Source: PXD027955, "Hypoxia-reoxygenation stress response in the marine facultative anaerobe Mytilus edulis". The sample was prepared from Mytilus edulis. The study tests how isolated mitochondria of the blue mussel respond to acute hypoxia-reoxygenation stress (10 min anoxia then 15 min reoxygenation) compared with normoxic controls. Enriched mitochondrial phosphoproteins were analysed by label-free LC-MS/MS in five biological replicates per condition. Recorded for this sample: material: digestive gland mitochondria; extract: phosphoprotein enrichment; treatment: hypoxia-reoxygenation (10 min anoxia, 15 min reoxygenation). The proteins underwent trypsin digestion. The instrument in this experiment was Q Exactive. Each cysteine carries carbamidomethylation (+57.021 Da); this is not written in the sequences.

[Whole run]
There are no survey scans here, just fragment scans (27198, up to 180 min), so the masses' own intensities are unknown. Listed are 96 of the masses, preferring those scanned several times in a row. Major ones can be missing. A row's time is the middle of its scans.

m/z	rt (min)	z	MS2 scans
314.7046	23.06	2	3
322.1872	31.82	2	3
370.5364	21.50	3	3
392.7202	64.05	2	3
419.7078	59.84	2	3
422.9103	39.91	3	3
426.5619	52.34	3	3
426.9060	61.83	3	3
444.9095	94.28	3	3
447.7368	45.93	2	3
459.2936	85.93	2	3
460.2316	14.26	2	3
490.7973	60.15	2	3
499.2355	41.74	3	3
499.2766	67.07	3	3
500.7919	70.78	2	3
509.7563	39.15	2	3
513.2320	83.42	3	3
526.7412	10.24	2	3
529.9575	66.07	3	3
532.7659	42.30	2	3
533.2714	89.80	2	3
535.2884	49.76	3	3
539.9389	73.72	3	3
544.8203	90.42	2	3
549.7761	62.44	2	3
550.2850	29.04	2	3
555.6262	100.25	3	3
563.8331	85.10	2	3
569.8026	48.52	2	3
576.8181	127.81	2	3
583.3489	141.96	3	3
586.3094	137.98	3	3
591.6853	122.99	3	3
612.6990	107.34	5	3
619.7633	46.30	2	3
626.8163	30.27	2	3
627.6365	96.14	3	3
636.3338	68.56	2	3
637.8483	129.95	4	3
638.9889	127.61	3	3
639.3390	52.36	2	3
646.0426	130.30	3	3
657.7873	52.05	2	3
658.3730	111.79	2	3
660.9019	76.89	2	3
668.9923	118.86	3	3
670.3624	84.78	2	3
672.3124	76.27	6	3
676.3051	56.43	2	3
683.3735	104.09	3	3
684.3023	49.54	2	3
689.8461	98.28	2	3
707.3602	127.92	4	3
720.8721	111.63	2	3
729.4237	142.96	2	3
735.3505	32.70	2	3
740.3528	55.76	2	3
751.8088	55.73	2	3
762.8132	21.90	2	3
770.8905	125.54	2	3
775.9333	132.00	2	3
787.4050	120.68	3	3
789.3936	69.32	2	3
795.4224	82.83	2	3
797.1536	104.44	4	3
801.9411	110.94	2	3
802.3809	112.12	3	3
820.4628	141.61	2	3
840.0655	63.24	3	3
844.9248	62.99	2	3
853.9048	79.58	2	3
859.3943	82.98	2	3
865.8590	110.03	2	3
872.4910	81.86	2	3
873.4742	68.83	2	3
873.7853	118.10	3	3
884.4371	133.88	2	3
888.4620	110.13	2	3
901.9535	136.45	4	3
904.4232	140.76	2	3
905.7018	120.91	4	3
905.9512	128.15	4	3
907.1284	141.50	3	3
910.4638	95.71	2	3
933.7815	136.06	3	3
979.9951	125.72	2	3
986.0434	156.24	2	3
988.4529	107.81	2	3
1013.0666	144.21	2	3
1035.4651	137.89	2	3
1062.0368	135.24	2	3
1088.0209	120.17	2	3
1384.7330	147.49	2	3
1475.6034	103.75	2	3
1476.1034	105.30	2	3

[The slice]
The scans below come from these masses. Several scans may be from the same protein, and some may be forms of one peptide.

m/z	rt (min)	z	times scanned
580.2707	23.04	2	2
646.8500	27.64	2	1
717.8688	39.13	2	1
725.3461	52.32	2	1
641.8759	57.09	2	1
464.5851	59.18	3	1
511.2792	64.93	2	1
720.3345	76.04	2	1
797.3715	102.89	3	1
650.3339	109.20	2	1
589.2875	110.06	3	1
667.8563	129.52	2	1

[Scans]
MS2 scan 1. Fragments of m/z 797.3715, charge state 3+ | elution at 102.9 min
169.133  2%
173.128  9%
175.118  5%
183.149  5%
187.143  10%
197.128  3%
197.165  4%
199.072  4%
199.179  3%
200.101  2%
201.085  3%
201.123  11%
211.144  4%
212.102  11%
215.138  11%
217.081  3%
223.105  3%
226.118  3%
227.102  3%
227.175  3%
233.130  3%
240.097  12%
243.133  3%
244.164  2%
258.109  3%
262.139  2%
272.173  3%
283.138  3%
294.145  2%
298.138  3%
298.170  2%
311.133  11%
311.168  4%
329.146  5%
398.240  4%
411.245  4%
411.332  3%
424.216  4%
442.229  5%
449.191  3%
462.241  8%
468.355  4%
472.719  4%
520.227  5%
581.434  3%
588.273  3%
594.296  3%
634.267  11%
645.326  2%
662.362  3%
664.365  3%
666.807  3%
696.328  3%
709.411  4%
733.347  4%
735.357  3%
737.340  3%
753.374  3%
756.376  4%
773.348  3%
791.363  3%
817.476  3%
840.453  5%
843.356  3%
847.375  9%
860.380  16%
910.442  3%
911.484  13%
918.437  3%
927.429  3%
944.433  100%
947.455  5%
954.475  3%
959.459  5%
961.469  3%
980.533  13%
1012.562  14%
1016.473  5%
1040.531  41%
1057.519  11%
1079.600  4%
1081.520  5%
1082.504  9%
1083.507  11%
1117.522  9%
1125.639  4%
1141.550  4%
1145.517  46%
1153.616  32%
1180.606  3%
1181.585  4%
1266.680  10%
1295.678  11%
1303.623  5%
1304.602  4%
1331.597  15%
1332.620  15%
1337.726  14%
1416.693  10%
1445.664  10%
Peak assignments: 944.433 = y9, 1145.517 = b10, 860.380 = b7, 1331.597 = b11, 1057.519 = y10, 634.267 = y6, 847.375 = y8, 1117.522 = a10, 175.118 = y1, 1016.473 = b9, 959.459 = b8, 520.227 = y5, 733.347 = y7, 472.719 = y9^2, 311.168 = internal-PNV, 843.356 = b7-17, 449.191 = y4, 961.469 = b17-18^2
Match: RWEATSEVGEWIPNVNAGGCR via the M+2 peak (confidence 0.90)
Source protein: CAPNN (MEDL_14116, A0A8S3QR75)

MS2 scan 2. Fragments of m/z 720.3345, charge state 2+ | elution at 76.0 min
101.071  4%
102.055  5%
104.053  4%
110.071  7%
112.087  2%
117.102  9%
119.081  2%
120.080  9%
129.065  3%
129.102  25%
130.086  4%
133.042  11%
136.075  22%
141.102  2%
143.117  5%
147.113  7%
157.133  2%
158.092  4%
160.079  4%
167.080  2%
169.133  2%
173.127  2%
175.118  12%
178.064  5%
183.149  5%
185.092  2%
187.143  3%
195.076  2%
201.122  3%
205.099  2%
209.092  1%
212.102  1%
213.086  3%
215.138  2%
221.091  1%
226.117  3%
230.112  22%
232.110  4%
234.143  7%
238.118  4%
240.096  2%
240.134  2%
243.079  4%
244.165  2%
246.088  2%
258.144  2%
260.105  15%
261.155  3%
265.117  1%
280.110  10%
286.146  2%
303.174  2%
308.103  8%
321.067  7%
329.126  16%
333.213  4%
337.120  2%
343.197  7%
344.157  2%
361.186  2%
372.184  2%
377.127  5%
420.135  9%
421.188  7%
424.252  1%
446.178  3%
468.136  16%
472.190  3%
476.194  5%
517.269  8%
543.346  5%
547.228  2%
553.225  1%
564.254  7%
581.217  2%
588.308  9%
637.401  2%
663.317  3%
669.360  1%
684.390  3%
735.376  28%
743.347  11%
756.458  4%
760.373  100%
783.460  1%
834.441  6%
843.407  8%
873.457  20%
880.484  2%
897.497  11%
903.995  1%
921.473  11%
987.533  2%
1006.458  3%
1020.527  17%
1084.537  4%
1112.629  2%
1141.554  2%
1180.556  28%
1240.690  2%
Peak assignments: 760.373 = y6, 1180.556 = y9, 873.457 = y7, 1020.527 = y8, 468.136 = internal-CCF, 260.105 = b2, 175.118 = y1, 133.042 = C(cam) immonium, 743.347 = y6-17, 120.080 = F immonium, 420.135 = b3, 421.188 = internal-CFL, 564.254 = y4, 232.110 = a2, 101.071 = Q immonium, 158.092 = y1-17, 663.317 = y5, 446.178 = y3-17, 581.217 = internal-CCFL, 286.146 = y2-17, 303.174 = y2, 547.228 = y4-17, 112.087 = R-17 immonium
Match: VCCFLPVTCQR (confidence 0.99)
Source protein: SLC5A6 (MEDL_6259, A0A8S3Q3W2)
Probably co-isolated: KALEEIVNPIVSK, charge 2, m/z 720.43; its peaks: 147.113 = y1, 234.143 = y2, 333.213 = y3, 543.346 = y5, 684.390 = b6, 756.458 = y7, 783.460 = b7, 897.497 = b8

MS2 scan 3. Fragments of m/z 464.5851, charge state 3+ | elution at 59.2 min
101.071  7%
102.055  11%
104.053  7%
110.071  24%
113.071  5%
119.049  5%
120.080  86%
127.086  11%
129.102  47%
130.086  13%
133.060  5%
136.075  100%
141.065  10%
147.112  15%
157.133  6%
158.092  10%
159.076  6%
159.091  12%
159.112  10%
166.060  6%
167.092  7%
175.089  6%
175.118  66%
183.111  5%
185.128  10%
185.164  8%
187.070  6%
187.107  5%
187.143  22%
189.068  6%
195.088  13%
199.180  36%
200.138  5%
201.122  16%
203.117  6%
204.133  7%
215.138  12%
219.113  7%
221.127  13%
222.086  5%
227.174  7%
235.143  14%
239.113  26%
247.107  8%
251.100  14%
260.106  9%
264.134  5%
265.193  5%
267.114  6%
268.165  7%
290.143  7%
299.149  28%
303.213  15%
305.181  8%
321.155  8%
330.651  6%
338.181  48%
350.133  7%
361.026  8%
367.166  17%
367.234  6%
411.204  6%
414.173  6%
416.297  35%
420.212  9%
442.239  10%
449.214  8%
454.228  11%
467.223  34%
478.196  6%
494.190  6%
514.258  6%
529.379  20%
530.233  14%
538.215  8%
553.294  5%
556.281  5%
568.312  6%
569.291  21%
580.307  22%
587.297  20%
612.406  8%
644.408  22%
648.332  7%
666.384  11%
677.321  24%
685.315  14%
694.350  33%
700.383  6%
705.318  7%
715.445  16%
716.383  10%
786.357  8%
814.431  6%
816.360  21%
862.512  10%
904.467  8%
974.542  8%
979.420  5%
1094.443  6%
Peak assignments: 136.075 = Y immonium, 175.118 = y1, 416.297 = y3, 644.408 = y5, 529.379 = y4, 715.445 = y6, 303.213 = y2, 158.092 = y1-17, 101.071 = Q immonium, 200.138 = y3-17^2, 265.193 = y4^2
Match: [Gln->pyro-Glu]-QTYTSIADILKR (confidence 0.90)
Source protein: Probable serine/threonine-protein kinase DDB_G0267514,Probable serine/threonine-protein kinase drkC (MEDL_5757, A0A8S3Q528)

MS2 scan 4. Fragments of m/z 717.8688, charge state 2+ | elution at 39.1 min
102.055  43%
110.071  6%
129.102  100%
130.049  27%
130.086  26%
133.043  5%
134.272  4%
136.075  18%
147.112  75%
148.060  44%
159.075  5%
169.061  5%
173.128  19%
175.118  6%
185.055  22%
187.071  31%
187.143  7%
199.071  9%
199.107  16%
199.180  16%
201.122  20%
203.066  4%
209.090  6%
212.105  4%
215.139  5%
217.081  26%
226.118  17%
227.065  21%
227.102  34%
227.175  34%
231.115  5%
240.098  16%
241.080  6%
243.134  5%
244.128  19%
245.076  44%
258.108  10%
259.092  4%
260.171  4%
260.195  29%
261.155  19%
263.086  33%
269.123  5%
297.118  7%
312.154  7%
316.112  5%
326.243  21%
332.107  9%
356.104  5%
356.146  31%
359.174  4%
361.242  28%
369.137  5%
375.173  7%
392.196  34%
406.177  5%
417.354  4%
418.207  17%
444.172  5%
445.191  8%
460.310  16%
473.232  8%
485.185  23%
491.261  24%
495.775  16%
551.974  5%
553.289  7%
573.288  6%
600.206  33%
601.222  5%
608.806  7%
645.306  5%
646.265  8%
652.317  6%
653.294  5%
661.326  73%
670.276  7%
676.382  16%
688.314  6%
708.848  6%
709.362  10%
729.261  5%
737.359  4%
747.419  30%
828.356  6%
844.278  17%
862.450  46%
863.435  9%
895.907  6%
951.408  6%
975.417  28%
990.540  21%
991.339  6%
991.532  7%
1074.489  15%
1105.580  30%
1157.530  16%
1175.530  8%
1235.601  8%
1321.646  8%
Peak assignments: 129.102 = y1-18, 147.112 = y1, 661.326 = y12^2, 862.450 = y8, 102.055 = E immonium, 1105.580 = y10, 747.419 = y7, 260.195 = y2, 975.417 = b9, 361.242 = y3, 130.086 = y1-17, 990.540 = y9, 201.122 = b2, 173.128 = a2, 1157.530 = b11-18, 460.310 = y4, 676.382 = y6, 495.775 = y9^2, 1074.489 = b10, 709.362 = precursor-17^2, 332.107 = internal-SED, 1175.530 = b11, 1321.646 = y12, 445.191 = b4, 553.289 = y10^2, 608.806 = y11-18^2, 312.154 = b3-18, 688.314 = b6, 652.317 = y12-18^2, 573.288 = b5, 828.356 = b8-18
Match: ISEDKDASEVTIK (confidence 0.99)
Source protein: Hepatocyte growth factor receptor (MEDL_1022, A0A8S3PRS7)

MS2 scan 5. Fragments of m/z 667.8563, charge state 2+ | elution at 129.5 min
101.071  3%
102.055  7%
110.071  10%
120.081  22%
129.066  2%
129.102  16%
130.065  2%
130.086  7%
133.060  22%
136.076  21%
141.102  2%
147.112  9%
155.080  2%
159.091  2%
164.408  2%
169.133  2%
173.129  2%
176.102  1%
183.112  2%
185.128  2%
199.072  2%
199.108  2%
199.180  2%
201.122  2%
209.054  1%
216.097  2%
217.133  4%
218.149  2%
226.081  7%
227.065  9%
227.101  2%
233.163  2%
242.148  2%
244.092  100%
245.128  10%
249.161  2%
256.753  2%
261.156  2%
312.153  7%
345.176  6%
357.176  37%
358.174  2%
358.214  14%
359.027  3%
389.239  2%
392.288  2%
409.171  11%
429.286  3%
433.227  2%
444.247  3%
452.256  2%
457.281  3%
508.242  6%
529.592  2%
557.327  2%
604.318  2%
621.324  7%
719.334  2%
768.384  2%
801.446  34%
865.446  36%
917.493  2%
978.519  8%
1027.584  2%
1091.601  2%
Peak assignments: 244.092 = b2, 357.176 = b3, 865.446 = y7, 801.446 = y7-64, 120.081 = F immonium, 129.102 = y1-18, 358.214 = internal-LPF, 409.171 = y3, 245.128 = internal-PF, 147.112 = y1, 227.065 = b2-17, 978.519 = y8, 226.081 = b2-18, 621.324 = y5, 130.086 = y1-17, 345.176 = y3-64, 508.242 = y4, 217.133 = internal-PF-28, 457.281 = internal-PFLV, 444.247 = y4-64, 101.071 = Q immonium, 433.227 = y7^2, 216.097 = a2, 1091.601 = y9, 768.384 = y6, 557.327 = y5-64, 604.318 = internal-PFLVM[Oxidation], 242.148 = internal-QL
Match: DQLLPFLVM[Oxidation]DK (confidence 0.99)
Source protein: SLC5A6 (MEDL_6259, A0A8S3Q3W2)

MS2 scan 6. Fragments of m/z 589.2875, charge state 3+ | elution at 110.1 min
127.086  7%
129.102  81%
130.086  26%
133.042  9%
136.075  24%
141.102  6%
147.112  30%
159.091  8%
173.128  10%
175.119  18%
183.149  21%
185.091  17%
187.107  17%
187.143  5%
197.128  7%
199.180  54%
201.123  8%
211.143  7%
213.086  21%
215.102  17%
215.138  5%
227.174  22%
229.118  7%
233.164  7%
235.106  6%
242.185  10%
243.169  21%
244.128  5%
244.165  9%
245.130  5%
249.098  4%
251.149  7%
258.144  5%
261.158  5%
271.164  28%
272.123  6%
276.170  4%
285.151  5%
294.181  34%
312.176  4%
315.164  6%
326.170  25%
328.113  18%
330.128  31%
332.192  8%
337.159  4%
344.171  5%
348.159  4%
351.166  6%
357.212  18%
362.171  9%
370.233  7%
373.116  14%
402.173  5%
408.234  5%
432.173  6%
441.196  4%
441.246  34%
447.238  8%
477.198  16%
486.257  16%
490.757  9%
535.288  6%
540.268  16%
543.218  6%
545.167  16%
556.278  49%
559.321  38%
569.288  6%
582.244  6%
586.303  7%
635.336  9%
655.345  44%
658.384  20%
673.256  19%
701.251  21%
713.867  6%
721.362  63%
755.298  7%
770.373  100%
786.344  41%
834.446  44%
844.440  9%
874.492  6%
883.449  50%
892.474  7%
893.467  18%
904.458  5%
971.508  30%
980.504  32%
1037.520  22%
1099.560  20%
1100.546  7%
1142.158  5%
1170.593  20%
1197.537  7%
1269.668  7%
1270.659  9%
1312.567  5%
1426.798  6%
Peak assignments: 770.373 = y6, 129.102 = y1-18, 883.449 = y7, 556.278 = y4, 655.345 = y5, 786.344 = b7, 294.181 = y2, 441.246 = y3, 980.504 = y8, 330.128 = internal-DVD, 147.112 = y1, 130.086 = y1-17, 326.170 = internal-PLD, 1037.520 = y9, 328.113 = internal-DPD, 357.212 = b3, 540.268 = internal-PLDVD, 477.198 = internal-DVDF, 373.116 = internal-PDC, 242.185 = b2, 133.042 = C(cam) immonium, 490.757 = y8^2, 362.171 = internal-VDF, 569.288 = b5, 1312.567 = y11, 285.151 = b5^2, 276.170 = y2-18
Match: LKDPDCGPLDVDFFK (confidence 0.99)
Source protein: CAPNN (MEDL_14116, A0A8S3QR75)

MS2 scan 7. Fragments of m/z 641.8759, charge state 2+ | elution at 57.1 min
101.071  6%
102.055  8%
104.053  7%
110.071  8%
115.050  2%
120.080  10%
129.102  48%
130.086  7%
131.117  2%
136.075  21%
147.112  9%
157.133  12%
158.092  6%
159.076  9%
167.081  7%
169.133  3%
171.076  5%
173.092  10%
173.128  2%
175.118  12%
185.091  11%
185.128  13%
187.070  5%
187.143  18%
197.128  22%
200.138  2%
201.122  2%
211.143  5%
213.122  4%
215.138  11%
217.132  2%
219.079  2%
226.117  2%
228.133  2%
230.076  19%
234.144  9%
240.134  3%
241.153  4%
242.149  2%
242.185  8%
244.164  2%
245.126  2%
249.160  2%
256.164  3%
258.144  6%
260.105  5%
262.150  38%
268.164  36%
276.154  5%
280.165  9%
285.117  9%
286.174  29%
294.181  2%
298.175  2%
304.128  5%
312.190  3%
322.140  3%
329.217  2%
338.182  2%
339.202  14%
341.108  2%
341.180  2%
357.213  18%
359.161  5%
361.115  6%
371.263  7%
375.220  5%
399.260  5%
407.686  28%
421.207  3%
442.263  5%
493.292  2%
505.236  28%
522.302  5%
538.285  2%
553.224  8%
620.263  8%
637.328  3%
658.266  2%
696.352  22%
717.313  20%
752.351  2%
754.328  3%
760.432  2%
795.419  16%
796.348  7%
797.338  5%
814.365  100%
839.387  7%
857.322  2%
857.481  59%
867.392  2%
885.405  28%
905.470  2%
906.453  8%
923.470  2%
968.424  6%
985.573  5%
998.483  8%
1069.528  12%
Peak assignments: none made
Match: not identified

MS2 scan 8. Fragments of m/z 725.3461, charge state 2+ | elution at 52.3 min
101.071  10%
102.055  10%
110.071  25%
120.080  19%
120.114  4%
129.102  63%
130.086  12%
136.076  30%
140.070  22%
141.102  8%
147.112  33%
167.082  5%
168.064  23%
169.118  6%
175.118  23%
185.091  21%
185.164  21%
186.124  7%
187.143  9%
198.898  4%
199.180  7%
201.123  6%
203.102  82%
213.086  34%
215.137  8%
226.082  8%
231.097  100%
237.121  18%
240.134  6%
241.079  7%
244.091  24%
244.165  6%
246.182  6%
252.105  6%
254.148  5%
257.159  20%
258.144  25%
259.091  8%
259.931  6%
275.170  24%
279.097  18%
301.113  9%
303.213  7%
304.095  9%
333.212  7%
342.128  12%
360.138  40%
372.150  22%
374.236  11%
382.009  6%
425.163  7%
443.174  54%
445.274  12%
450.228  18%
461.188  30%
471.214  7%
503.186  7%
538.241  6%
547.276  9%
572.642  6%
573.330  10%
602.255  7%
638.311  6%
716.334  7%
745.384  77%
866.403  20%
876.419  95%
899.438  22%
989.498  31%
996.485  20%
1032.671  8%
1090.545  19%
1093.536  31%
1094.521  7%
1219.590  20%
Peak assignments: 231.097 = b2, 876.419 = y8, 203.102 = a2, 745.384 = y7, 129.102 = y1-18, 443.174 = b4-18, 360.138 = b3, 213.086 = b2-18, 147.112 = y1, 989.498 = y9, 461.188 = b4, 258.144 = y2-17, 275.170 = y2, 244.091 = internal-DQ, 372.150 = internal-GDQA, 1219.590 = y11, 257.159 = y2-18, 1090.545 = y10, 342.128 = b3-18, 445.274 = y4, 130.086 = y1-17, 374.236 = y3, 101.071 = Q immonium, 573.330 = y5, 102.055 = E immonium, 301.113 = internal-GDQ, 304.095 = internal-MGD, 187.143 = internal-TI-28, 215.137 = internal-TI, 259.091 = internal-EE, 716.334 = precursor-18^2, 241.079 = internal-EE-18
Match: TEETIMGDQAVQK (confidence 0.99)
Source protein: RP-S7 (MEDL_6582, A0A8S3QBM3)

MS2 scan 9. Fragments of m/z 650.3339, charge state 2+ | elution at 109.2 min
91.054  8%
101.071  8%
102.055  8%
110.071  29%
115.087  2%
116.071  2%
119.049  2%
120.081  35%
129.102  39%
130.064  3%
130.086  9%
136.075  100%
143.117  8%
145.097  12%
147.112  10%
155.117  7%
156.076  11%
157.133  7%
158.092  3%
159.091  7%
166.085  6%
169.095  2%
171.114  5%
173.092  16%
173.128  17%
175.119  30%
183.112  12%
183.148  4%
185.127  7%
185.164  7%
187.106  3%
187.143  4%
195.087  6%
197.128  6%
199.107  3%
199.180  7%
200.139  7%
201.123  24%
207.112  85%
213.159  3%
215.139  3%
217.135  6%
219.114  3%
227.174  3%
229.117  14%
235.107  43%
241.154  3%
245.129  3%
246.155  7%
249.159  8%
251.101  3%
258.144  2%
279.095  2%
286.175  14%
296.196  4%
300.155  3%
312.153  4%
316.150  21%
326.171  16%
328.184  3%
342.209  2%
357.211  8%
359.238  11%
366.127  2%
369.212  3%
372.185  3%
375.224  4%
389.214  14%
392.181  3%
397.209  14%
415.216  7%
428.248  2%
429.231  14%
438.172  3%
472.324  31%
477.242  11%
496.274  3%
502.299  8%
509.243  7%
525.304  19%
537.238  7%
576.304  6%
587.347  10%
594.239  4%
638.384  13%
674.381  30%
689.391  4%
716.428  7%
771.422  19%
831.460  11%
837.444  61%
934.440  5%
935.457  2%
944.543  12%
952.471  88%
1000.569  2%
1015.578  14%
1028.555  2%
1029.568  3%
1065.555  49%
Peak assignments: 136.075 = Y immonium, 952.471 = y8, 207.112 = a2, 837.444 = y7, 1065.555 = y9, 235.107 = b2, 472.324 = y4, 674.381 = y6, 175.119 = y1, 201.123 = internal-ID-28, 316.150 = internal-SDL, 229.117 = internal-ID, 429.231 = internal-SDLL, 359.238 = y3, 587.347 = y5, 246.155 = y2, 157.133 = internal-LA-28, 185.127 = internal-LA, 199.180 = internal-LL-28, 158.092 = y1-17, 392.181 = internal-YID, 227.174 = internal-LL, 251.101 = internal-YS, 279.095 = internal-DY, 366.127 = internal-DYS, 342.209 = y3-17
Match: AYIDYSDLLAR (confidence 0.99)
Source protein: TAPT1 (MEDL_67719, A0A8S3VMN2)
Probably co-isolated: TAIAIDTIINQK, charge 2, m/z 650.88; its peaks: 147.112 = y1, 173.092 = b2, 286.175 = b3, 357.211 = b4, 389.214 = y3, 502.299 = y4, 716.428 = y6, 831.460 = y7, 944.543 = y8, 1015.578 = y9

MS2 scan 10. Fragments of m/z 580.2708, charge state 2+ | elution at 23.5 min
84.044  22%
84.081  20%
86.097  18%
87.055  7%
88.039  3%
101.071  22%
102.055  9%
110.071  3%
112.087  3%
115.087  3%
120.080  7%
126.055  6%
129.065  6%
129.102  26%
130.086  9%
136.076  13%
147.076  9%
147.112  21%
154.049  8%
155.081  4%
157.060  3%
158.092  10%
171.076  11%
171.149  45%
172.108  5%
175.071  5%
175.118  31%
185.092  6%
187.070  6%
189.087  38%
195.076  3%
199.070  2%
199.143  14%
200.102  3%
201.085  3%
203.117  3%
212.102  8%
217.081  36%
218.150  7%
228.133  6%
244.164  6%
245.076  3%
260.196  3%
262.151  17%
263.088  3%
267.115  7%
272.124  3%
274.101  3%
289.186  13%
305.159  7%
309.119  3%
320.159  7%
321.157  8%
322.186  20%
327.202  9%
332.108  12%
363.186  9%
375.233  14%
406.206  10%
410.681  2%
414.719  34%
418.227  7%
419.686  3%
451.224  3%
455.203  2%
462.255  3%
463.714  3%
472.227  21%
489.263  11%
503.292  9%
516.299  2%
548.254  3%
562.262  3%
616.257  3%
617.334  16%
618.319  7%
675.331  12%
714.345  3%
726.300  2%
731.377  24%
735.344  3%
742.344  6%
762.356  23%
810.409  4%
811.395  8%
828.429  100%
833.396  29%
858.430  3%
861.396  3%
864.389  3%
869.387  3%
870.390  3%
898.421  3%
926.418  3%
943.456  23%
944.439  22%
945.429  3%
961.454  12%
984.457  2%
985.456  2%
Peak assignments: 129.102 = y1-18, 84.044 = E-18 immonium, 147.112 = y1, 84.081 = K-17 immonium, 147.076 = a2, 363.186 = y3, 102.055 = E immonium, 130.086 = y1-17, 120.080 = F immonium, 87.055 = N immonium, 175.071 = b2, 462.255 = y4, 157.060 = b2-18, 985.456 = y9 isotope, 984.457 = y9
Match: SSSSSNFVSEK via the M+1 peak (confidence 0.65)
Source protein: protein-serine/threonine phosphatase (MEDL_69111, A0A8S3VR28), if the peptide is right

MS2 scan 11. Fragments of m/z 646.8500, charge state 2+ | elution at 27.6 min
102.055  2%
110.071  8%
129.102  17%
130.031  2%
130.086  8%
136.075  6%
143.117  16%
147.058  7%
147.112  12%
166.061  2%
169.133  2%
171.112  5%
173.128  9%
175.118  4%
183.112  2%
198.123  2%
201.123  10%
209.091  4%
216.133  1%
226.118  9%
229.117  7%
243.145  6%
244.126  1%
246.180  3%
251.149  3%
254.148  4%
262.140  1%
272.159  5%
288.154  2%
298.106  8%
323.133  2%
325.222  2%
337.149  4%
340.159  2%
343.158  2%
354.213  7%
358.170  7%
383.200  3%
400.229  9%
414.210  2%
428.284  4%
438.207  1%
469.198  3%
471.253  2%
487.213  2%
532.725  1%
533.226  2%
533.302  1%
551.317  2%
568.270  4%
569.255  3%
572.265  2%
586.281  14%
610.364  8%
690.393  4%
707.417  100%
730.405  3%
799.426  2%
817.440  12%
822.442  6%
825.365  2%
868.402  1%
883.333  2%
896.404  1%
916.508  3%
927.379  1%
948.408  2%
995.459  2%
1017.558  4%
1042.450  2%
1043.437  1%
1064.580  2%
Peak assignments: 707.417 = y6, 586.281 = b5, 201.123 = a2, 226.118 = internal-PQ, 400.229 = y3, 610.364 = y5, 229.117 = b2, 358.170 = internal-NKD, 354.213 = y6^2, 243.145 = internal-NK, 822.442 = y7, 690.393 = y6-17, 175.118 = y1, 568.270 = b5-18, 569.255 = b5-17, 383.200 = y3-17, 487.213 = internal-ENKD, 102.055 = E immonium, 1064.580 = y9, 471.253 = b4, 343.158 = b3, 198.123 = internal-PQ-28, 216.133 = internal-KD-28, 244.126 = internal-KD
Match: VENKDPPLPQR (confidence 0.99)
Source protein: AFG3 (MEDL_41286, A0A8S3T435)

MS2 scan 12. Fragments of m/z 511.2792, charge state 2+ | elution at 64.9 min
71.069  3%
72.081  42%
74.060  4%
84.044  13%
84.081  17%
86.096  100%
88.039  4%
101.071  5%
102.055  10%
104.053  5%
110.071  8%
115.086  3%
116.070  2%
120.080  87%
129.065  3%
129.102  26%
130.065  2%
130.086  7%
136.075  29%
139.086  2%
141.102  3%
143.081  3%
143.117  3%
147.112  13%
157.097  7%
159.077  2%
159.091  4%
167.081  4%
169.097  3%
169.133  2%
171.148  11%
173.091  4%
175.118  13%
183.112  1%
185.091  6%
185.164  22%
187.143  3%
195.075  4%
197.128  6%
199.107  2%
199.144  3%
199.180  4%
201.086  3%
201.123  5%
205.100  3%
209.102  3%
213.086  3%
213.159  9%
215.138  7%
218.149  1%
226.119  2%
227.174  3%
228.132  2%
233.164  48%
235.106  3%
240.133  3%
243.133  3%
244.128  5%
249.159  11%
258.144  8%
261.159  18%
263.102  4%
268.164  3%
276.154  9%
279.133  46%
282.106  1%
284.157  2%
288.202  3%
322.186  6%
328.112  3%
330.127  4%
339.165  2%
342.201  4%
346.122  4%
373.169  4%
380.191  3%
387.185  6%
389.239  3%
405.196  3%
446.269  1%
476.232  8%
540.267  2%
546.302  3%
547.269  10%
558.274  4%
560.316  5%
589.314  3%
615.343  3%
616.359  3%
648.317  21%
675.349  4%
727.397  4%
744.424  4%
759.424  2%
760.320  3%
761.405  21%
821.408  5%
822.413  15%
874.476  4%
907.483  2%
Peak assignments: 86.096 = L/I immonium, 120.080 = F immonium, 233.164 = a2, 129.102 = y1-18, 648.317 = y6, 761.405 = y7, 261.159 = b2, 84.081 = K-17 immonium, 147.112 = y1, 84.044 = E-18 immonium, 102.055 = E immonium, 547.269 = y5, 276.154 = y2, 258.144 = y2-18, 476.232 = y4, 215.138 = internal-IT, 130.086 = y1-17, 197.128 = internal-IT-18, 387.185 = y3-18, 244.128 = internal-TAA, 173.091 = internal-TA, 74.060 = T immonium, 874.476 = y8, 199.180 = internal-LI-28, 373.169 = internal-TAAE, 330.127 = internal-AEE, 115.086 = internal-AA-28, 201.086 = internal-AE, 405.196 = y3, 143.081 = internal-AA, 187.143 = internal-IT-28, 227.174 = internal-LI, 226.119 = internal-TAA-18
Match: FLITAAEEK (confidence 0.99)
Source protein: RP-S7 (MEDL_6582, A0A8S3QBM3)
Probably co-isolated: LYQNLLEK, charge 2, m/z 510.79; its peaks: 389.239 = y3, 616.359 = y5, 744.424 = y6, 907.483 = y7

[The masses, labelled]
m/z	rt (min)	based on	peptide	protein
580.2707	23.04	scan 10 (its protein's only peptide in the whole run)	SSSSSNFVSEK via the M+1 peak (uncertain)	protein-serine/threonine phosphatase (A0A8S3VR28), if the peptide is right (rests on one peptide)
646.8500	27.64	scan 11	VENKDPPLPQR	AFG3 (A0A8S3T435)
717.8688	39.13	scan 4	ISEDKDASEVTIK	Hepatocyte growth factor receptor (A0A8S3PRS7)
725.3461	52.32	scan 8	TEETIMGDQAVQK	RP-S7 (A0A8S3QBM3)
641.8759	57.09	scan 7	unassigned	-
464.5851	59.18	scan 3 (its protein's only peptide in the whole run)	[Gln->pyro-Glu]-QTYTSIADILKR	Probable serine/threonine-protein kinase DDB_G0267514,Probable serine/threonine-protein kinase drkC (A0A8S3Q528) (rests on one peptide)
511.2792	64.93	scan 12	FLITAAEEK	RP-S7 (A0A8S3QBM3)
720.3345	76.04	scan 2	VCCFLPVTCQR	SLC5A6 (A0A8S3Q3W2)
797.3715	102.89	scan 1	RWEATSEVGEWIPNVNAGGCR via the M+2 peak	CAPNN (A0A8S3QR75)
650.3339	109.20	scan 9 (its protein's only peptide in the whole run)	AYIDYSDLLAR	TAPT1 (A0A8S3VMN2) (rests on one peptide)
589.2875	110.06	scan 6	LKDPDCGPLDVDFFK	CAPNN (A0A8S3QR75)
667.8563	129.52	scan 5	DQLLPFLVM[Oxidation]DK	SLC5A6 (A0A8S3Q3W2)

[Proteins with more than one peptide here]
- Scans 1 and 6: 2 peptides of CAPNN (MEDL_14116, A0A8S3QR75). These scans cover residues 280-300 and 358-372 of its 653 residues.
- Scans 2 and 5: 2 peptides of SLC5A6 (MEDL_6259, A0A8S3Q3W2). These scans cover residues 314-324 and 538-548 of its 608 residues.
- Scans 8 and 12: 2 peptides of RP-S7 (MEDL_6582, A0A8S3QBM3). These scans cover residues 68-80 and 174-182 of its 230 residues.